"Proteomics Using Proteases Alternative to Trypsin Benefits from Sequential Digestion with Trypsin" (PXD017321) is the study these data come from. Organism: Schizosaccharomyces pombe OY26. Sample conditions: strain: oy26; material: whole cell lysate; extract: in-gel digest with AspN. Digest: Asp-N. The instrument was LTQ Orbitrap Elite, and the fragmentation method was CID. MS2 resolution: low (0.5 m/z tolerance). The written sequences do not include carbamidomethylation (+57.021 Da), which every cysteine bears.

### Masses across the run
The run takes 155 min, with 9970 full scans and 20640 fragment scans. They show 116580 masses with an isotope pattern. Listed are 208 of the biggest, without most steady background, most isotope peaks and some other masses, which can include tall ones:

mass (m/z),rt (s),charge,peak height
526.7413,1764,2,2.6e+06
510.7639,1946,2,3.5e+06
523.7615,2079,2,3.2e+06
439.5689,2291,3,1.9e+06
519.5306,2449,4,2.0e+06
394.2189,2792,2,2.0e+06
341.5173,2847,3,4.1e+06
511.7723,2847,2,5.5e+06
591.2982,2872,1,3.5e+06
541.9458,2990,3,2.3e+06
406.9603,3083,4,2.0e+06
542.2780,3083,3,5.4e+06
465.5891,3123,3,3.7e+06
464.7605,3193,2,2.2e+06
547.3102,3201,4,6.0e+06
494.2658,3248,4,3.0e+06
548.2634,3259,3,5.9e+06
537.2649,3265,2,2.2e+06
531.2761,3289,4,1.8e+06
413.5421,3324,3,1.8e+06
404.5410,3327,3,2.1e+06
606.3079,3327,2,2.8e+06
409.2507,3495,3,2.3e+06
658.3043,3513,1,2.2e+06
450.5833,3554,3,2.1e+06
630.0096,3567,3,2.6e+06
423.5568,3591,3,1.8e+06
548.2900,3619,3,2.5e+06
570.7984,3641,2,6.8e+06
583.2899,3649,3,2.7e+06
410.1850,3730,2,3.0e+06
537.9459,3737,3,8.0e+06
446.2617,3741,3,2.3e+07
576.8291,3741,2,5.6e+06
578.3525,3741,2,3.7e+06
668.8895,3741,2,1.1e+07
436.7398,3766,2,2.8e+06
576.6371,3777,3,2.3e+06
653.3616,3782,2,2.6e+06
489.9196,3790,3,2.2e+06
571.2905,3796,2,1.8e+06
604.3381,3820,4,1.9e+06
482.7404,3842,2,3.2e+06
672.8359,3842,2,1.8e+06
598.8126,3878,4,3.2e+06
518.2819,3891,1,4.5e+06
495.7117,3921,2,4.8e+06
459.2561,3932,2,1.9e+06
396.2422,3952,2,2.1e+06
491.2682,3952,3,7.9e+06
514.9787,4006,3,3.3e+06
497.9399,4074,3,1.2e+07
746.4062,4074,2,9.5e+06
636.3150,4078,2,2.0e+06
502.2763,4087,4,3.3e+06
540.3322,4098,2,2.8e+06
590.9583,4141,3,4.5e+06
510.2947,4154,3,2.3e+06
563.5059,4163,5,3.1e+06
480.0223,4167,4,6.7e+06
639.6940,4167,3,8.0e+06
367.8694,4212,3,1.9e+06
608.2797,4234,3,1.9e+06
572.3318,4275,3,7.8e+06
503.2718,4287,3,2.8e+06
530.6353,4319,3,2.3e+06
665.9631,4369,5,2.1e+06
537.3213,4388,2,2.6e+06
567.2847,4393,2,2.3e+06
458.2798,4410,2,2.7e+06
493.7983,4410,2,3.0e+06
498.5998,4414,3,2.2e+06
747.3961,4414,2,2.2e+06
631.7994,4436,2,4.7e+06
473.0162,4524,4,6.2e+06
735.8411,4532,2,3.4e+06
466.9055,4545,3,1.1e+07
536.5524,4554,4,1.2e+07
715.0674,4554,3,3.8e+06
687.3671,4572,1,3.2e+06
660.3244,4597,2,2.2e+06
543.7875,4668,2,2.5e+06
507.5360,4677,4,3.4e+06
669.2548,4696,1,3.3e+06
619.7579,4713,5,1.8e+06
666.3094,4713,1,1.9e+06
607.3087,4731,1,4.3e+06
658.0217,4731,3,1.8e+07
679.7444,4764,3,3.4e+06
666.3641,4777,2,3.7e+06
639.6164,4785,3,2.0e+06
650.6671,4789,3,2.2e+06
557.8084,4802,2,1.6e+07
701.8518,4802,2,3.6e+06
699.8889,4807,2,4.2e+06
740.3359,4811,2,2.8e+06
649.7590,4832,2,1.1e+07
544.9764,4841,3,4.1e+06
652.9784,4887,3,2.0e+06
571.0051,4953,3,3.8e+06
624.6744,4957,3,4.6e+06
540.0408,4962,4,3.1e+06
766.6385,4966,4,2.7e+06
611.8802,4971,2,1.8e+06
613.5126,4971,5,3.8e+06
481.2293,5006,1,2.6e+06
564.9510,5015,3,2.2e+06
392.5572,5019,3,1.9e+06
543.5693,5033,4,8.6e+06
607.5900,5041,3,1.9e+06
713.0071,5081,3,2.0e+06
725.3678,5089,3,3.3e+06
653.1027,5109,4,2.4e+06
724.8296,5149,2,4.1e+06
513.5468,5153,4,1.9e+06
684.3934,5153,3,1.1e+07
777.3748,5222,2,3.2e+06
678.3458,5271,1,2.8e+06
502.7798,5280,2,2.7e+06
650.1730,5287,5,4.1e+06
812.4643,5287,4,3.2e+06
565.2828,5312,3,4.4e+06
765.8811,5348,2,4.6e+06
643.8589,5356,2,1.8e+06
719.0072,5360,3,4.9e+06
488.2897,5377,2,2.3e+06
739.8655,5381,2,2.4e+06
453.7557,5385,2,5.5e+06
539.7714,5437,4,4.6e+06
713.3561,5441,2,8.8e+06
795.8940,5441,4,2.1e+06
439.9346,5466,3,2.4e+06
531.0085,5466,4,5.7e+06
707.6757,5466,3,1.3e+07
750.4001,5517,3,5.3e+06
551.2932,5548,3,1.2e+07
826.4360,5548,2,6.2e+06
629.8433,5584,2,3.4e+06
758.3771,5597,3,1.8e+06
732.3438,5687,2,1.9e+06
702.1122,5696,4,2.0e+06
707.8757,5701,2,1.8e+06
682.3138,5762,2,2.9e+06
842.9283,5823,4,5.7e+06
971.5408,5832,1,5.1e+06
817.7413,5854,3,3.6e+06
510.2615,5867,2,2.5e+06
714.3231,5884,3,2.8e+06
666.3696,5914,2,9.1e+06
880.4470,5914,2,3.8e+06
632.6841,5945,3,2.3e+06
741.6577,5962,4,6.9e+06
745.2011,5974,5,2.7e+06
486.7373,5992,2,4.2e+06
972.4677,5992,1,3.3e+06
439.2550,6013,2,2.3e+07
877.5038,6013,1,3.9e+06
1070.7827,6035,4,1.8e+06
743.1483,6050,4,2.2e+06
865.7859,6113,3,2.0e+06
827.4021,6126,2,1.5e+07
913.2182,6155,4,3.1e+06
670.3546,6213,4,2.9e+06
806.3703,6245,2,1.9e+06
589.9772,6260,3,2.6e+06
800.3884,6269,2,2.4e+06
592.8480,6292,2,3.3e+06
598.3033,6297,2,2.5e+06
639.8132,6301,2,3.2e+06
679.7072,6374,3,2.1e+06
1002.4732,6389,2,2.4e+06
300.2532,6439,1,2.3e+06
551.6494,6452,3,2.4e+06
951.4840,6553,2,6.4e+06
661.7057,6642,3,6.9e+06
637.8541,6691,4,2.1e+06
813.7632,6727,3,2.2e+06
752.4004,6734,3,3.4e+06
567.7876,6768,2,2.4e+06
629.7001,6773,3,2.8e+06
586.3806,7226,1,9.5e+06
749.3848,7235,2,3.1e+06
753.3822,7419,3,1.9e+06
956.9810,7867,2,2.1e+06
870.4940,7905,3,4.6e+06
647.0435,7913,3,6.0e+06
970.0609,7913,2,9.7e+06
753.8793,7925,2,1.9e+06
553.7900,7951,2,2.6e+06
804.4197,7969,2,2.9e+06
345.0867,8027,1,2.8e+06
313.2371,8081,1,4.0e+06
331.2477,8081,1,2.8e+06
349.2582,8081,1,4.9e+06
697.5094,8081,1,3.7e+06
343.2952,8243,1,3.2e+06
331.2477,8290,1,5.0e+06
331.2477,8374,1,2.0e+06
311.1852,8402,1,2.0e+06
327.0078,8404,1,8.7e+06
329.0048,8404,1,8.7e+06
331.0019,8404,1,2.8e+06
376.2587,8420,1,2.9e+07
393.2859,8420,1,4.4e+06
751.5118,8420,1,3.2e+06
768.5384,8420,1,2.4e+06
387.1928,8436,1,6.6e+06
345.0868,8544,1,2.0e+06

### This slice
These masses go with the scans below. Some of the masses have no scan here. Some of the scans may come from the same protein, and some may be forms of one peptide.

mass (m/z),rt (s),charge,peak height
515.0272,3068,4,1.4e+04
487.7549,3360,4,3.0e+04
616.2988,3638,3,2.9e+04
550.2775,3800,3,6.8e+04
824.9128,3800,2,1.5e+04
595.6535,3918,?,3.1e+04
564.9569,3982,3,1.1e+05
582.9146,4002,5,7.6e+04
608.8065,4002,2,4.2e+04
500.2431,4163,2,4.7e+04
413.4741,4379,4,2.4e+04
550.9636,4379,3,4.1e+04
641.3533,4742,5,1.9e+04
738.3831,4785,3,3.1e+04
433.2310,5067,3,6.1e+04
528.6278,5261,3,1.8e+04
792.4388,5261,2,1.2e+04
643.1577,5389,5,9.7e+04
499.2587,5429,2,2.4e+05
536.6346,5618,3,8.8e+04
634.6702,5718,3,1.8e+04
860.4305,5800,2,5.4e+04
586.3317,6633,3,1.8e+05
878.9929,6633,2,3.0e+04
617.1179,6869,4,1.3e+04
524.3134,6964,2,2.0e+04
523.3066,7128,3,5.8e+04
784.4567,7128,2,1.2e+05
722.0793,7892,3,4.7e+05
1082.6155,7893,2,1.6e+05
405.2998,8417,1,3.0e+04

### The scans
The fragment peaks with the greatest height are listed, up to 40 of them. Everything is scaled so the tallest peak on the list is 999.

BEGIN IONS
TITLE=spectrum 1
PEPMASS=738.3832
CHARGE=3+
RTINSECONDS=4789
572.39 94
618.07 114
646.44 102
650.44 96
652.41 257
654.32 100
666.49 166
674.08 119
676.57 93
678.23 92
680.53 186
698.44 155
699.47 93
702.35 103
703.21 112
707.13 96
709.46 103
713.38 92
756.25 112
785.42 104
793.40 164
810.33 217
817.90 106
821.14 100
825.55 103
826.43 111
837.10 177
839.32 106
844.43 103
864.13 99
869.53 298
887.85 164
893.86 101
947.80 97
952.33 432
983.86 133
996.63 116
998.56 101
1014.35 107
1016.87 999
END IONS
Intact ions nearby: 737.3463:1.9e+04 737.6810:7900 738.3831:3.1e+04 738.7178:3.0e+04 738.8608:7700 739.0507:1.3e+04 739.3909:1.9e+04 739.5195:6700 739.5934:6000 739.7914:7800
Peak assignments: 756.25 [y6], 869.53 [y7 +L], 996.63 [b9], 572.39 [b10^2 +F], 793.40 [b15^2], 837.10 [b16^2 +S], 887.85 [b17^2 +T], 952.33 [b18^2 +E], 1016.87 [b19^2 +E]
Shortlist: {"VAIENKEVLFGGSLKSTEEY": 0.99}
From: TPR repeat-containing protein C19B12.01 (SPAC19B12.01, O36033)

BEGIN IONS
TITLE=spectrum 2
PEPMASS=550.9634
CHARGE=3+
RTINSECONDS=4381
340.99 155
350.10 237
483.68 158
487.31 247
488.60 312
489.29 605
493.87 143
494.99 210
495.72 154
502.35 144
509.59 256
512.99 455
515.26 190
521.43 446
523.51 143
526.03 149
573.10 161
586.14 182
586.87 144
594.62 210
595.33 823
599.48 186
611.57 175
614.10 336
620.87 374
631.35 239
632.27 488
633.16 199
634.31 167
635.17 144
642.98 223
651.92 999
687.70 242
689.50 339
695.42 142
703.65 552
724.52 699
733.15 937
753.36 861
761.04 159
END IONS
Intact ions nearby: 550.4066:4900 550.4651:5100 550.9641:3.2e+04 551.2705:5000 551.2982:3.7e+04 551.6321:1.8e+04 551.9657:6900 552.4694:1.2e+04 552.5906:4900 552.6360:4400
Peak assignments: 487.31 [y5], 521.43 [y9^2], 595.33 [y10^2 +F], 733.15 [y12^2 +YI], 489.29 [y12^3], 350.10 [b3 +DAY], 509.59 [b8^2], 632.27 [b10^2 +FV], 724.52 [b12^2 or b6]
Shortlist: {"DAYIFNRHFVIAKG": 0.99}
From: Aconitase-ribosomal protein bL21m fusion protein (aco2, Q9P7D4)

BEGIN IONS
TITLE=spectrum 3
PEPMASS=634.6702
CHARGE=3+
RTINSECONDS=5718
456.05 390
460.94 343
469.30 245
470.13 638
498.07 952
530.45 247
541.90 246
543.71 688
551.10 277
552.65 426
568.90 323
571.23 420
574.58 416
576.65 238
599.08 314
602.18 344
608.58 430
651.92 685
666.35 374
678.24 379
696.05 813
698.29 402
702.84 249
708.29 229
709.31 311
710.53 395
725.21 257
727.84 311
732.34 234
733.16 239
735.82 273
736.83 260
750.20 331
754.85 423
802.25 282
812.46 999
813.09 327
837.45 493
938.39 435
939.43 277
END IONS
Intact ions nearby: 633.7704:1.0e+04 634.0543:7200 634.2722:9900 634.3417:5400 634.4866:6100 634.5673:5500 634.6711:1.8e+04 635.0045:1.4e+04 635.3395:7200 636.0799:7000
Peak assignments: 750.20 [y6], 802.25 [y13^2], 837.45 [y14^2 +A], 576.65 [b10^2], 698.29 [b12^2 +LE], 754.85 [b13^2 +N], 812.46 [b14^2 +D], 732.34 [y6-H2O]
Shortlist: {"DLAVQVIKRELENDPY": 0.90}
From: TPR repeat-containing protein C19B12.01 (SPAC19B12.01, O36033)

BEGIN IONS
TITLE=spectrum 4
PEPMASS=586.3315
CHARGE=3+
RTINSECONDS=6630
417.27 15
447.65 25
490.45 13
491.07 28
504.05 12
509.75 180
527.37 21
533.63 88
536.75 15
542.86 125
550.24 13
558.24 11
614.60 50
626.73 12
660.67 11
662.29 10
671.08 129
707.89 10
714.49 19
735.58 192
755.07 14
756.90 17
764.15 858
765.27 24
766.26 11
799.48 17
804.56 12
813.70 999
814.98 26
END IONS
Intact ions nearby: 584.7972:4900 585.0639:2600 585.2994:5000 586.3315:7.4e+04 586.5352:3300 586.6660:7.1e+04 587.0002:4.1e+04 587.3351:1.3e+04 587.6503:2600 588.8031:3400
Peak assignments: 671.08 [b12^2], 447.65 [b12^3], 735.58 [b13^2 +E], 764.15 [b14^2 +G], 509.75 [b14^3], 813.70 [b15^2 +V], 542.86 [b15^3]
Shortlist: {"DKVSTRGIEQLLEGVL": 0.90}
From: Aconitase-ribosomal protein bL21m fusion protein (aco2, Q9P7D4)

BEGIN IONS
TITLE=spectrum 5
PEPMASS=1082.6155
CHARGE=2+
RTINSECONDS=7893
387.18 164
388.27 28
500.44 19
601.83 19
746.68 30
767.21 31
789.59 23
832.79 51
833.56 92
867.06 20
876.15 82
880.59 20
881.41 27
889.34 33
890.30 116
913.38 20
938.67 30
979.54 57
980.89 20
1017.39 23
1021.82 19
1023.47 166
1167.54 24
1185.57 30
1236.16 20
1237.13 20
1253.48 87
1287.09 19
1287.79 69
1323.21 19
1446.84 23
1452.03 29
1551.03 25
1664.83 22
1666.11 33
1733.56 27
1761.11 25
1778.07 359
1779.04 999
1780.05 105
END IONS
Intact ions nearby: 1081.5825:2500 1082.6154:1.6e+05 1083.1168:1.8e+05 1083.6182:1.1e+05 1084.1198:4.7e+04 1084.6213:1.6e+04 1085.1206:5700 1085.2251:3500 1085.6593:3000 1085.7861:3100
Peak assignments: 387.18 [y4], 1185.57 [y11], 880.59 [b9], 979.54 [b10 +V], 1664.83 [b16], 1778.07 [b17 +I], 1023.47 [b20^2 +PGL], 1167.54 [y11-H2O], 388.27 [y4+i]
Shortlist: {"DLAVLALAIVKQGEQDIPGLT": 0.90}
From: Small ribosomal subunit protein eS6B (rps602, Q9C0Z7)

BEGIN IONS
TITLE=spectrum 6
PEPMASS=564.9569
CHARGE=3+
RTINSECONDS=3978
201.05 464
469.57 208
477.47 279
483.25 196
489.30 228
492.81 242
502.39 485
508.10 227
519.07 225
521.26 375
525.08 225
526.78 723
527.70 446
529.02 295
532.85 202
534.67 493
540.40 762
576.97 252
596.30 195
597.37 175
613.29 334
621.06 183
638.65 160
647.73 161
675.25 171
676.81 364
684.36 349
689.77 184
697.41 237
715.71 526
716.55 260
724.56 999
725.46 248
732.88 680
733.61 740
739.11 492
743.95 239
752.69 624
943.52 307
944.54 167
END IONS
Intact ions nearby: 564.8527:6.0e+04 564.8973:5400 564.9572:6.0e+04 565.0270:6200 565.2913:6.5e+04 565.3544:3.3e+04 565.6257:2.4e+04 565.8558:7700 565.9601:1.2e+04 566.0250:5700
Peak assignments: 613.29 [y6], 697.41 [y12^2], 732.88 [y13^2 +A], 526.78 [y14^3 +I], 943.52 [b8], 684.36 [b12^2], 752.69 [b13^2 +H], 596.30 [y6-NH3], 201.05 [a2], 489.30 [y9^2 or y13^3], 944.54 [b8+i]
Shortlist: {"DIAFRILNHATNHNG": 0.99}
From: 2-methoxy-6-polyprenyl-1,4-benzoquinol methylase, mitochondrial (coq5, P87230)

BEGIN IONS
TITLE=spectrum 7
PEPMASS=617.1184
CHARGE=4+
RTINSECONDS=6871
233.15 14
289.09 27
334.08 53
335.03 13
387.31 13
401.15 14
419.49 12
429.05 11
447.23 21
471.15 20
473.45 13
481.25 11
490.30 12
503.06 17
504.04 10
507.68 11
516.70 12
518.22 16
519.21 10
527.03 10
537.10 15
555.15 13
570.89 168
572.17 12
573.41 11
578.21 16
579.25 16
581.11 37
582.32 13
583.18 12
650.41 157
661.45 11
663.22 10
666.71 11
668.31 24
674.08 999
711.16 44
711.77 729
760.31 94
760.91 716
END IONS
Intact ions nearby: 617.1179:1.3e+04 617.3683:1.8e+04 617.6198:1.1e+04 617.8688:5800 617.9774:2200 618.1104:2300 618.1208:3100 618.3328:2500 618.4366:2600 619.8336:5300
Peak assignments: none made
Shortlist: no peptide assigned

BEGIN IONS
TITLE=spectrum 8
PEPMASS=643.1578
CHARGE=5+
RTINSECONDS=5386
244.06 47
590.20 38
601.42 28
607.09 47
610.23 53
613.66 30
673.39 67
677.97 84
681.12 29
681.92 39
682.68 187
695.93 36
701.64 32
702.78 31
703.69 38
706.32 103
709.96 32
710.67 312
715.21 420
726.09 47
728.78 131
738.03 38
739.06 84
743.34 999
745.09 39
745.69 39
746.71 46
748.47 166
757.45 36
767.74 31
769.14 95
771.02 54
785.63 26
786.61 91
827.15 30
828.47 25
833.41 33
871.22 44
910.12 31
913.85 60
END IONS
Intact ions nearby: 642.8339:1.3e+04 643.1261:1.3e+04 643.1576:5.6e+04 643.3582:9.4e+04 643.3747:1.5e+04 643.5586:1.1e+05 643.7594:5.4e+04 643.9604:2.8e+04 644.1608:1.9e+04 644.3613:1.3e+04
Peak assignments: 601.42 [y5], 769.14 [y22^3], 244.06 [b2 +DQ]
Shortlist: {"DQIEFFKAGSALNLIREKAHSGVVNQKVI": 0.90}
From: Aconitase-ribosomal protein bL21m fusion protein (aco2, Q9P7D4)

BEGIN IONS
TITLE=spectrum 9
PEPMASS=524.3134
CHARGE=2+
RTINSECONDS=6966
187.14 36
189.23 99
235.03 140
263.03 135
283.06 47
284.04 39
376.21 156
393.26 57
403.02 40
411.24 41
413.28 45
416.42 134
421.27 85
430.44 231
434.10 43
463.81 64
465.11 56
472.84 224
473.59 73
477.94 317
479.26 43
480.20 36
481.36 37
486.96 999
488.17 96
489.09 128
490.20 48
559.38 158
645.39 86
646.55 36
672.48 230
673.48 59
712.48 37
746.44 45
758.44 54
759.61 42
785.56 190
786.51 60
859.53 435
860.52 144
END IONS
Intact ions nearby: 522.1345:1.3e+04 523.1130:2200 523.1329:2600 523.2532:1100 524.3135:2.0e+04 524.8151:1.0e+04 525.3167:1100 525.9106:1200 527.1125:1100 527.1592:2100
Peak assignments: 189.23 [y2 +LG], 559.38 [y5 +RTL], 672.48 [y6 +L], 785.56 [y7 +L], 393.26 [y7^2], 263.03 [b2 +DF], 376.21 [b3 +L], 645.39 [b5 +LR], 746.44 [b6 +T], 859.53 [b7 +L], 430.44 [b7^2], 486.96 [b8^2 +L], 477.94 [b8-H2O^2], 235.03 [a2], 646.55 [b5+i], 673.48 [y6+i], 786.51 [y7+i], 860.52 [b7+i]
Shortlist: {"DFLLRTLLG": 0.99}
From: TPR repeat-containing protein C19B12.01 (SPAC19B12.01, O36033)

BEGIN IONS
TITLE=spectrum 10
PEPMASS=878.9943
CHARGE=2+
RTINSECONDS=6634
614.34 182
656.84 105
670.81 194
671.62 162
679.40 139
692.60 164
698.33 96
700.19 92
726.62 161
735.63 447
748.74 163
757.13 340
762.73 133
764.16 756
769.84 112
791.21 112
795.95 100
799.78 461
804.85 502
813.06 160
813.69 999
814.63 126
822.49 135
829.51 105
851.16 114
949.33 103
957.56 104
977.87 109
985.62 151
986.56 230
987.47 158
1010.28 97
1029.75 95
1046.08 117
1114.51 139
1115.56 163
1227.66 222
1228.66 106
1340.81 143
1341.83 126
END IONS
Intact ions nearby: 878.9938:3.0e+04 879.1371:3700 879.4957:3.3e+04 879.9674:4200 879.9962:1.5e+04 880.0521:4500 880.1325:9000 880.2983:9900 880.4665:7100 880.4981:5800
Same neutral mass as scan 4, in a different charge state and at about the same time. Recurring here: that scan's b13^2, b14^2 and b15^2.
Peak assignments: 986.56 [b9], 1114.51 [b10 +Q], 1227.66 [b11 +L], 1340.81 [b12 +L], 735.63 [b13^2 +E], 764.16 [b14^2 +G], 813.69 [b15^2 +V], 987.47 [b9+i], 1228.66 [b11+i], 1341.83 [b12+i]
Shortlist: {"DKVSTRGIEQLLEGVL": 0.99}
From: Aconitase-ribosomal protein bL21m fusion protein (aco2, Q9P7D4)

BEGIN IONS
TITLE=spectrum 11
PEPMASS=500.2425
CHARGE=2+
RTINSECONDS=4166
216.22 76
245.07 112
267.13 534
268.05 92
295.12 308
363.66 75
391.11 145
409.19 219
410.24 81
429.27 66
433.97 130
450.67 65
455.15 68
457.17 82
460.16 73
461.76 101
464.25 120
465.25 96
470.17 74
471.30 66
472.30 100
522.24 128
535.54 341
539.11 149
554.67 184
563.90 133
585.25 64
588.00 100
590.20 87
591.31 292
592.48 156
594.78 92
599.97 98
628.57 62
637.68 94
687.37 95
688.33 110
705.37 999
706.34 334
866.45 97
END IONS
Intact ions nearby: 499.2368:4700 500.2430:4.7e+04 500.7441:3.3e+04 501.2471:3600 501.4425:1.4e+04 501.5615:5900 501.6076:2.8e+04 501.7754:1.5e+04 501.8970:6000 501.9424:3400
Peak assignments: 591.31 [y5], 705.37 [y6 +N], 295.12 [b2 +FF], 409.19 [b3 +N], 522.24 [b4 +L], 866.45 [b7 +SKE], 433.97 [b7^2], 245.07 [y2-H2O], 460.16 [y4-H2O], 687.37 [y6-H2O], 688.33 [y6-NH3], 267.13 [a2], 391.11 [y3 or b3-H2O], 410.24 [b3+i], 706.34 [y6+i]
Shortlist: {"FFNLSKED": 0.99}
From: Small ribosomal subunit protein eS6B (rps602, Q9C0Z7) (or a close relative)

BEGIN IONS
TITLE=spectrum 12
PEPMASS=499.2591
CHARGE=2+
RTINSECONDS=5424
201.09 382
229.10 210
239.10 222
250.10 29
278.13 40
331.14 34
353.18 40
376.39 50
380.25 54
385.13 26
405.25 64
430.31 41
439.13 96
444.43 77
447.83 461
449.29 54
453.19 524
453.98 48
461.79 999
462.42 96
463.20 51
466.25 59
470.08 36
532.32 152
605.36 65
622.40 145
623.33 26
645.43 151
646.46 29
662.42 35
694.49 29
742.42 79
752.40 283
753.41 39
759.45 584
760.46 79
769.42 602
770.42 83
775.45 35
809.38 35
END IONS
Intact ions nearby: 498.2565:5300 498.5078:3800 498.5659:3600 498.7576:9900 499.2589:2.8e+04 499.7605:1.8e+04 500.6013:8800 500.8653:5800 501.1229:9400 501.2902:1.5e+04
Peak assignments: 239.10 [y2 +YG], 353.18 [y3 +N], 466.25 [y4 +L], 622.40 [y5 +R], 769.42 [y6 +F], 229.10 [b2 +DL], 532.32 [b4 +FR], 645.43 [b5 +L], 759.45 [b6 +N], 461.79 [b7^2 +Y], 449.29 [y4-NH3], 605.36 [y5-NH3], 752.40 [y6-NH3], 742.42 [b6-NH3], 201.09 [a2], 623.33 [y5+i], 646.46 [b5+i], 753.41 [y6-NH3+i], 760.46 [b6+i], 770.42 [y6+i]
Shortlist: {"DLFRLNYG": 0.99}
From: Nuclear transport factor 2 (ntf2, Q10100)

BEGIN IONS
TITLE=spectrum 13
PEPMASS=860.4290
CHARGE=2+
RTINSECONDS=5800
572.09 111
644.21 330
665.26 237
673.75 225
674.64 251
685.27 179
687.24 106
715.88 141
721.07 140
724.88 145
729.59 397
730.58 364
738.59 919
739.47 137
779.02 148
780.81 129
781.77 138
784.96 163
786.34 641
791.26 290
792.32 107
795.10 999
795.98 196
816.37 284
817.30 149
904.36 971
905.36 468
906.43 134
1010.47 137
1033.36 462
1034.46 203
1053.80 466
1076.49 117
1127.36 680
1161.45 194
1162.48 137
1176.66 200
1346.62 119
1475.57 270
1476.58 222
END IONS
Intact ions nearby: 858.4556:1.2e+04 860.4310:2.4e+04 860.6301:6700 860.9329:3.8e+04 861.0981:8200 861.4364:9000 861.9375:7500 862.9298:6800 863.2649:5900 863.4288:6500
Peak assignments: 687.24 [y6], 816.37 [y7 +E], 1076.49 [y9 +FI], 644.21 [b6], 791.26 [b7 +F], 904.36 [b8 +I], 1033.36 [b9 +E], 1161.45 [b10 +Q], 1346.62 [b12 +NA], 673.75 [b12^2], 1475.57 [b13 +E], 792.32 [b7+i], 817.30 [y7+i], 905.36 [b8+i], 1034.46 [b9+i], 1162.48 [b10+i], 1476.58 [b13+i]
Shortlist: {"DSGRVEFIEQNAEIL": 0.99}
From: 2-methoxy-6-polyprenyl-1,4-benzoquinol methylase, mitochondrial (coq5, P87230)

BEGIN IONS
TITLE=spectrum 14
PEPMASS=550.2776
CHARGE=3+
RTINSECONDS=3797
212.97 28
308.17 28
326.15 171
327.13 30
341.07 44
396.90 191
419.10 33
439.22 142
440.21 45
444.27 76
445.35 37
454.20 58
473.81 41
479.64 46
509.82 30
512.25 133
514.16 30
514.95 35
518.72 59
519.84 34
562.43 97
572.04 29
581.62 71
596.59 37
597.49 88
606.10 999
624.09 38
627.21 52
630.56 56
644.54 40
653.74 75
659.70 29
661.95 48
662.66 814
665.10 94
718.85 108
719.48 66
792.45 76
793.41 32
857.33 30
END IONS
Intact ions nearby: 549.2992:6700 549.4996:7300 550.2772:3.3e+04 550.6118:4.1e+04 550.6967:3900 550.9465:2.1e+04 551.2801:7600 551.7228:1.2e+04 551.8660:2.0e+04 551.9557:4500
Peak assignments: 444.27 [y4], 792.45 [y7 +PNH], 396.90 [y7^2], 454.20 [y8^2 +D], 518.72 [y9^2 +E], 562.43 [y10^2 +S], 606.10 [y11^2 +S], 662.66 [y12^2 +L], 718.85 [y13^2 +I], 512.25 [y14^3 +P], 326.15 [b3 +DPI], 439.22 [b4 +L], 857.33 [b8], 597.49 [y11-NH3^2], 308.17 [b3-H2O], 440.21 [b4+i], 793.41 [y7+i]
Shortlist: {"DPILSSEDPNHPSKL": 0.99}
From: TPR repeat-containing protein C19B12.01 (SPAC19B12.01, O36033)

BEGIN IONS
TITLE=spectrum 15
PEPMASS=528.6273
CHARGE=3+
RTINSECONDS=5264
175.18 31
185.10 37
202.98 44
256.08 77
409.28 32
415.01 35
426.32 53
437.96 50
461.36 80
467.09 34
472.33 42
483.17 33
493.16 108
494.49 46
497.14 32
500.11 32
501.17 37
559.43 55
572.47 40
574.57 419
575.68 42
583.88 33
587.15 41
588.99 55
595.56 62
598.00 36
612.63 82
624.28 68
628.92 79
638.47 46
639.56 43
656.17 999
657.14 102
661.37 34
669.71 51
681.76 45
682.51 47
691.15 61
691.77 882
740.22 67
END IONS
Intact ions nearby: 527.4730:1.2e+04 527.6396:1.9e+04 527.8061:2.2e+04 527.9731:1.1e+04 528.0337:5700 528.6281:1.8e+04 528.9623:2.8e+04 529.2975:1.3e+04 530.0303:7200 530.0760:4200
Peak assignments: 574.57 [y10^2], 656.17 [y11^2 +Y], 256.08 [b3-H2O], 493.16 [b13-H2O^3], 691.77 [y12^2 or b12^2]
Shortlist: {"DSAYILLYKAKDIA": 0.90}
From: Ubiquitin carboxyl-terminal hydrolase 6 (ubp6, Q92353)

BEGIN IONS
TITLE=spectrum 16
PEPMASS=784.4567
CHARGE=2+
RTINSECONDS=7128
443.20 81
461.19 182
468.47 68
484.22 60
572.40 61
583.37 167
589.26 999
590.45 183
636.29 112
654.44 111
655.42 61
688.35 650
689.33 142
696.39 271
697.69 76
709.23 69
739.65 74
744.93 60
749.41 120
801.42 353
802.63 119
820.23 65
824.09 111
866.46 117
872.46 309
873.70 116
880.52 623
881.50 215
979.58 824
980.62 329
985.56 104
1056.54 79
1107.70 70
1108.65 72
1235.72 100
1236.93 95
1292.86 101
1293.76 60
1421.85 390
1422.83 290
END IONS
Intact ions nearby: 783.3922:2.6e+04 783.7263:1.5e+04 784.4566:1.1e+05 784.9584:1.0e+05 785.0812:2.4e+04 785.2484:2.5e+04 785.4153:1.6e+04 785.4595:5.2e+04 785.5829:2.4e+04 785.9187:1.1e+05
Compared with scan 5, this peptide measures about 596.32 Da lighter. Recurring here: that scan's b9 and b10. Moved by the same mass: scan 5's y11 to 589.26 (y5 here).
Peak assignments: 461.19 [y4], 589.26 [y5 +K], 688.35 [y6 +V], 801.42 [y7 +I], 872.46 [y8 +A], 985.56 [y9 +L], 1056.54 [y10 +A], 583.37 [b6], 696.39 [b7 +L], 880.52 [b9 +AI], 979.58 [b10 +V], 1107.70 [b11 +K], 1235.72 [b12 +Q], 1292.86 [b13 +G], 1421.85 [b14 +E], 443.20 [y4-H2O], 572.40 [y5-NH3], 749.41 [b8-H2O], 590.45 [y5+i], 689.33 [y6+i], 881.50 [b9+i], 980.62 [b10+i], 1293.76 [b13+i], 1422.83 [b14+i]
Shortlist: {"DLAVLALAIVKQGEQ": 0.99}
From: Small ribosomal subunit protein eS6B (rps602, Q9C0Z7)

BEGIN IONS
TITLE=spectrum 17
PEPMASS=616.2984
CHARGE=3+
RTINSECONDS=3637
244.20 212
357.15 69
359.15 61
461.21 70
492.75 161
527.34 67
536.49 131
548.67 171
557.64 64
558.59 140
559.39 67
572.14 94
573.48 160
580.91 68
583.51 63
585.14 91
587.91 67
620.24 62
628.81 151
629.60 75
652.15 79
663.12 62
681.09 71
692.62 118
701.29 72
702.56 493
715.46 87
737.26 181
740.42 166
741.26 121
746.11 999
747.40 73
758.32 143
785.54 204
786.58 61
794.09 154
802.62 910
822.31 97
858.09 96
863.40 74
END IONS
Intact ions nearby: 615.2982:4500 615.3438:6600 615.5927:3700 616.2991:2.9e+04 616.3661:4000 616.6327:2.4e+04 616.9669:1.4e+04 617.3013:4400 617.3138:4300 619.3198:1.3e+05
Peak assignments: 359.15 [y3 +PEN], 701.29 [y6 +VDK], 758.32 [y7 +G], 492.75 [y9^2 +PE], 628.81 [y12^2 +GKS], 702.56 [y13^2 +F], 746.11 [y14^2 +S], 802.62 [y15^2 +L], 357.15 [b3 +DQL], 863.40 [b8], 681.09 [b13^2], 858.09 [b16^2 +KPE], 585.14 [y5-NH3], 740.42 [y7-H2O], 527.34 [y10-H2O^2], 244.20 [b2 or y4^2], 536.49 [y10^2 or b10-H2O^2]
Shortlist: {"DQLSFGKSPEGVDKPEN": 0.99}
From: TPR repeat-containing protein C19B12.01 (SPAC19B12.01, O36033)

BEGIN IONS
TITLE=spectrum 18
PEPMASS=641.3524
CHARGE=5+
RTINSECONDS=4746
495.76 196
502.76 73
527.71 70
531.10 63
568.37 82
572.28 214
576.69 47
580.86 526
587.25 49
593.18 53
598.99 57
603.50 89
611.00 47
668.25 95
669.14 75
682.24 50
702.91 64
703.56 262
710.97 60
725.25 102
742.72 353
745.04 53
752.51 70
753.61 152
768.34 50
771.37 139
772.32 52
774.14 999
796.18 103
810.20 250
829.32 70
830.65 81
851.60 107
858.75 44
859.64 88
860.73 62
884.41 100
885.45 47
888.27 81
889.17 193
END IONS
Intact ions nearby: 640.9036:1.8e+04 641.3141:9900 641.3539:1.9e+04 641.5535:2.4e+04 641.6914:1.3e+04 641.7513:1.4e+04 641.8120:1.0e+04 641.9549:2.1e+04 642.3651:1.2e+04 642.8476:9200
Peak assignments: none made
Shortlist: no peptide assigned

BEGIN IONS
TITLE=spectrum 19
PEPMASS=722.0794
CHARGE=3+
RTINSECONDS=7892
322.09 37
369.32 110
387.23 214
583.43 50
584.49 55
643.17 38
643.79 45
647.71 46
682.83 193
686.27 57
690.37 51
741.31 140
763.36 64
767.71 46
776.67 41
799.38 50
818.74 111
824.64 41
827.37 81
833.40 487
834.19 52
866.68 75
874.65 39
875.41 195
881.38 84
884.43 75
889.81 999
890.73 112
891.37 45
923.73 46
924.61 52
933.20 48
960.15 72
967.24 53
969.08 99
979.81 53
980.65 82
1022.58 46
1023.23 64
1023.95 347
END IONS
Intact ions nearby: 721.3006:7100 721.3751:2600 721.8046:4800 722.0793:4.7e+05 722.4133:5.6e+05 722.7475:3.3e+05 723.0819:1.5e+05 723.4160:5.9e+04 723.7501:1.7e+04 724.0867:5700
Same neutral mass as scan 5, in a different charge state and at about the same time. Recurring here: scan 5's b10, b20^2 and y4.
Peak assignments: 387.23 [y4], 827.37 [y16^2], 933.20 [y18^2 +VL], 583.43 [b6], 979.81 [b10], 833.40 [b16^2], 889.81 [b17^2 +I], 1023.23 [b20^2 +PGL], 369.32 [y4-H2O]
Shortlist: {"DLAVLALAIVKQGEQDIPGLT": 0.90}
From: Small ribosomal subunit protein eS6B (rps602, Q9C0Z7)

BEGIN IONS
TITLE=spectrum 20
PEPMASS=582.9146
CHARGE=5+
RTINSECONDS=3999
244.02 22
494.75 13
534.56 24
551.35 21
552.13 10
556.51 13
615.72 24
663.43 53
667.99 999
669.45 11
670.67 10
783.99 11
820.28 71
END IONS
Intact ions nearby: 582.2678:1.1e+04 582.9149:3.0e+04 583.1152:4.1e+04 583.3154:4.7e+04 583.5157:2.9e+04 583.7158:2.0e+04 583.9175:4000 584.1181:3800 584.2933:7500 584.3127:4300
Peak assignments: 551.35 [y9^2], 615.72 [y10^2 +E], 244.02 [b2 +DQ], 667.99 [b6 or b19-H2O^3]
Shortlist: {"DQPITLVVTKKDGSVVEIPCKHTMSK": 0.60}
From: Aconitase-ribosomal protein bL21m fusion protein (aco2, Q9P7D4), if the peptide is right

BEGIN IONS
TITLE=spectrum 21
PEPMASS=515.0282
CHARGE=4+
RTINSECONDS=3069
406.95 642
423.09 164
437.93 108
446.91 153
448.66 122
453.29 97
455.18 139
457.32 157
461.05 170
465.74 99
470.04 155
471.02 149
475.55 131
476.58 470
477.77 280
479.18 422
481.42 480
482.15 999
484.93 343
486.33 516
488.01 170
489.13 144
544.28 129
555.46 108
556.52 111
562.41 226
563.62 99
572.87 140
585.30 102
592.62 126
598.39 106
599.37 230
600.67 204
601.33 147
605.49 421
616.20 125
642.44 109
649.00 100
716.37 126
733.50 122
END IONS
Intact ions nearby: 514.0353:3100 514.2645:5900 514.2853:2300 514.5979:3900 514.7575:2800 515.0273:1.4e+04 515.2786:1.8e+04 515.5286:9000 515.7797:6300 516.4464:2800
Peak assignments: 716.37 [y7], 544.28 [y10^2 +NEK], 481.42 [y13^3 +LKL], 616.20 [b5]
Shortlist: {"DEKNELKLNEKGGVLKEN": 0.99}
From: GRIP domain-containing protein C119.12 (SPBC119.12, O42903)

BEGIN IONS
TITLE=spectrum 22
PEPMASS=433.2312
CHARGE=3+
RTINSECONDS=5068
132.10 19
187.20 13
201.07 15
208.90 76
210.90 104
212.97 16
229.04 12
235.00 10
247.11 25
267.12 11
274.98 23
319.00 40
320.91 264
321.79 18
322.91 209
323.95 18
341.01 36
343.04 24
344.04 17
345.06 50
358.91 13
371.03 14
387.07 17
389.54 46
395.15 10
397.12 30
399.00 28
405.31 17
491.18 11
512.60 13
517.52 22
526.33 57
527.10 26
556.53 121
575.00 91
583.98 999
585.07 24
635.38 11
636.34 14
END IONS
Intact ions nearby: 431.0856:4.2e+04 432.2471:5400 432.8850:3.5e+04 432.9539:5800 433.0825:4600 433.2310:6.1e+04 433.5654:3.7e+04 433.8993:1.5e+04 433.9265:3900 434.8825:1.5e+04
Peak assignments: 247.11 [y2 +DI], 556.53 [y9^2], 526.33 [b9^2], 583.98 [b10^2 +D], 575.00 [b10-H2O^2]
Shortlist: {"DANKFSKFIDI": 0.90}
From: Thioredoxin domain-containing protein C21C3.12c (SPBC21C3.12c, Q9P7L1)

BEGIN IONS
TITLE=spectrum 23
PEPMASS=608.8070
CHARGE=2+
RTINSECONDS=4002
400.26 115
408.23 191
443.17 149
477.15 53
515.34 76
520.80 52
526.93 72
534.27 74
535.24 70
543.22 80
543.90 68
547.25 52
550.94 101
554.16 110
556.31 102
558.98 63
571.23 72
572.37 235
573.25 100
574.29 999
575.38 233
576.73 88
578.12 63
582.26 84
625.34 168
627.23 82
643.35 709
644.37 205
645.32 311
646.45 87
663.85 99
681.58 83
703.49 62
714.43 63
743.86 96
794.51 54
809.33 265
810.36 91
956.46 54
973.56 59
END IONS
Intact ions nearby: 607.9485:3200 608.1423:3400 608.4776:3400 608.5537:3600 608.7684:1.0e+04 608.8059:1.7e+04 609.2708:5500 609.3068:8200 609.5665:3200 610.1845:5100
Peak assignments: 477.15 [y4], 574.29 [y5 +P], 645.32 [y6 +A], 973.56 [y9 +KSL], 572.37 [b5], 643.35 [b6 +A], 556.31 [y5-H2O], 627.23 [y6-H2O], 554.16 [b5-H2O], 625.34 [b6-H2O], 809.33 [b8-H2O], 573.25 [b5+i], 575.38 [y5+i], 644.37 [b6+i], 646.45 [y6+i], 810.36 [b8-H2O+i]
Shortlist: {"DQKSLAPSEEL": 0.99}
From: TPR repeat-containing protein C19B12.01 (SPAC19B12.01, O36033)

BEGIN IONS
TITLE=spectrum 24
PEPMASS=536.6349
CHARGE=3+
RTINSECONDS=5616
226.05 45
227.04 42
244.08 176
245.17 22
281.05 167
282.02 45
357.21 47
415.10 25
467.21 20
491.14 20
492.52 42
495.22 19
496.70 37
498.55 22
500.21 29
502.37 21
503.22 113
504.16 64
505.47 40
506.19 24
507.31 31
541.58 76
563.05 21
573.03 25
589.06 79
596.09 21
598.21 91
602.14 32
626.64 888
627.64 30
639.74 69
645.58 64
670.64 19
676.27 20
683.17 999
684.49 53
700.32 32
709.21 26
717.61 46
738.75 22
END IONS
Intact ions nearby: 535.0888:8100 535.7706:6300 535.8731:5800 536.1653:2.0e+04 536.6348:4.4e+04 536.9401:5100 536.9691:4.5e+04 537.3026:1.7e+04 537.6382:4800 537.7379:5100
Peak assignments: 700.32 [y7], 598.21 [y11^2], 626.64 [y12^2 +G], 683.17 [y13^2 +L], 244.08 [b2 +DQ], 357.21 [b3 +L], 226.05 [b2-H2O], 503.22 [b9-NH3^2]
Shortlist: {"DQLGLPFHLKGVQVG": 0.99}
From: Aconitase-ribosomal protein bL21m fusion protein (aco2, Q9P7D4)

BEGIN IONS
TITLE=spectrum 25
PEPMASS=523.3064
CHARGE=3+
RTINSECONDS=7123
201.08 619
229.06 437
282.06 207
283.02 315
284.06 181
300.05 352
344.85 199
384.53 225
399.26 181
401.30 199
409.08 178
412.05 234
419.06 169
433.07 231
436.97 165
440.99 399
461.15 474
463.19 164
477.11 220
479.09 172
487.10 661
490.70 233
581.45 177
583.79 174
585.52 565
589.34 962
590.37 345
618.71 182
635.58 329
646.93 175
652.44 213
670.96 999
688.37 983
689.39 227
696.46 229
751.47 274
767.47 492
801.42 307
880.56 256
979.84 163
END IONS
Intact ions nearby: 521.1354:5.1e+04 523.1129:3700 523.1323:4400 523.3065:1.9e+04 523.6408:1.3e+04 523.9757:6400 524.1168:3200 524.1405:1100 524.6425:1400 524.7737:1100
Same neutral mass as scan 16, in a different charge state and at about the same time. The peaks in common include that scan's b7, b9, y4, y5, y6 and y7.
Peak assignments: 461.15 [y4], 589.34 [y5 +K], 688.37 [y6 +V], 344.85 [y6^2], 801.42 [y7 +I], 401.30 [y7^2], 436.97 [y8^2 +A], 585.52 [y11^2 +LAL], 229.06 [b2 +DL], 300.05 [b3 +A], 399.26 [b4 +V], 696.46 [b7 +LAL], 767.47 [b8 +A], 384.53 [b8^2], 880.56 [b9 +I], 440.99 [b9^2], 490.70 [b10^2 +V], 618.71 [b12^2 +KQ], 646.93 [b13^2 +G], 282.06 [b3-H2O], 201.08 [a2], 590.37 [y5+i], 689.39 [y6+i]
Shortlist: {"DLAVLALAIVKQGEQ": 0.99}
From: Small ribosomal subunit protein eS6B (rps602, Q9C0Z7)

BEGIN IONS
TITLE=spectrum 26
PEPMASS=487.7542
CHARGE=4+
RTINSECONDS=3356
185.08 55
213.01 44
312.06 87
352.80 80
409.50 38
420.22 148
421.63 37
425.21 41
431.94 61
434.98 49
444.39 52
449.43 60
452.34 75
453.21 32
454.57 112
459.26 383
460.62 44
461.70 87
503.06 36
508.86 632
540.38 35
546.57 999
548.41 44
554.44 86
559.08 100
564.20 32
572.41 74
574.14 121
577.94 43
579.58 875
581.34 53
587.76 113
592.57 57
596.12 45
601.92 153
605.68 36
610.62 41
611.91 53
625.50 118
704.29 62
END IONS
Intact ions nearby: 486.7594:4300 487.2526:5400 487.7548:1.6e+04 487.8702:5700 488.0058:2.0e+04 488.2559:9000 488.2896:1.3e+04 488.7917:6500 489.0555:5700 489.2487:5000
Peak assignments: none made
Shortlist: no confident match

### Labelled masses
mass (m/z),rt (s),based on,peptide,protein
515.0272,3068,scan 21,DEKNELKLNEKGGVLKEN,SPBC119.12
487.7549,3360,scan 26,unknown,-
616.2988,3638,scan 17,DQLSFGKSPEGVDKPEN,SPAC19B12.01
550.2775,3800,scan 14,DPILSSEDPNHPSKL,SPAC19B12.01
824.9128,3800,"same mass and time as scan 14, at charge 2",DPILSSEDPNHPSKL,SPAC19B12.01
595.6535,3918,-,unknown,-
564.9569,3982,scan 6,DIAFRILNHATNHNG,coq5
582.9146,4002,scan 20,DQPITLVVTKKDGSVVEIPCKHTMSK (uncertain),"aco2, if the peptide is right"
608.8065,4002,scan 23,DQKSLAPSEEL,SPAC19B12.01
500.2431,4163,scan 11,FFNLSKED,rps602 (or a close relative)
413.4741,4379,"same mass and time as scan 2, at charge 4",DAYIFNRHFVIAKG,aco2
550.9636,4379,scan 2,DAYIFNRHFVIAKG,aco2
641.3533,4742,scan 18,unknown,-
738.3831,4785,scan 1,VAIENKEVLFGGSLKSTEEY,SPAC19B12.01
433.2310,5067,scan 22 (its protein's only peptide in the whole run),DANKFSKFIDI,SPBC21C3.12c (rests on one peptide)
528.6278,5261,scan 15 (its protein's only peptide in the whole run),DSAYILLYKAKDIA,ubp6 (rests on one peptide)
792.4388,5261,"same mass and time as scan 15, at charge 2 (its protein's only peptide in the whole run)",DSAYILLYKAKDIA,ubp6 (rests on one peptide)
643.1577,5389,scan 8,DQIEFFKAGSALNLIREKAHSGVVNQKVI,aco2
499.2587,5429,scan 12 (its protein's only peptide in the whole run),DLFRLNYG,ntf2 (rests on one peptide)
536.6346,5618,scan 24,DQLGLPFHLKGVQVG,aco2
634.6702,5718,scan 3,DLAVQVIKRELENDPY,SPAC19B12.01
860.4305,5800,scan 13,DSGRVEFIEQNAEIL,coq5
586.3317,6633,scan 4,DKVSTRGIEQLLEGVL,aco2
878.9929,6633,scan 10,DKVSTRGIEQLLEGVL,aco2
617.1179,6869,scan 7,unknown,-
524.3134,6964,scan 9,DFLLRTLLG,SPAC19B12.01
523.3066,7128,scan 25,DLAVLALAIVKQGEQ,rps602
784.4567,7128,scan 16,DLAVLALAIVKQGEQ,rps602
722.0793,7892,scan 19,DLAVLALAIVKQGEQDIPGLT,rps602
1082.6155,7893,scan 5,DLAVLALAIVKQGEQDIPGLT,rps602
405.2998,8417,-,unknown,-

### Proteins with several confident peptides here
- Scans 1, 3, 9, 14, 17 and 23: 6 peptides of TPR repeat-containing protein C19B12.01 (SPAC19B12.01, O36033). These scans cover residues 2-21, 276-301, 381-397 and 476-500 of its 817 residues.
- Scans 2, 4, 8, 10 and 24: 4 peptides of Aconitase-ribosomal protein bL21m fusion protein (aco2, Q9P7D4). These scans cover residues 732-747, 774-802 and 814-842 of its 918 residues. Scan 20 may belong here too.
- Scans 5, 11, 16, 19 and 25: 3 peptides of Small ribosomal subunit protein eS6B (rps602, Q9C0Z7). These scans cover residues 105-125 and 144-151 of its 239 residues. 1 of the peptides could also come from a close relative.
- Scans 6 and 13: 2 peptides of 2-methoxy-6-polyprenyl-1,4-benzoquinol methylase, mitochondrial (coq5, P87230). These scans cover residues 119-133 and 163-177 of its 305 residues.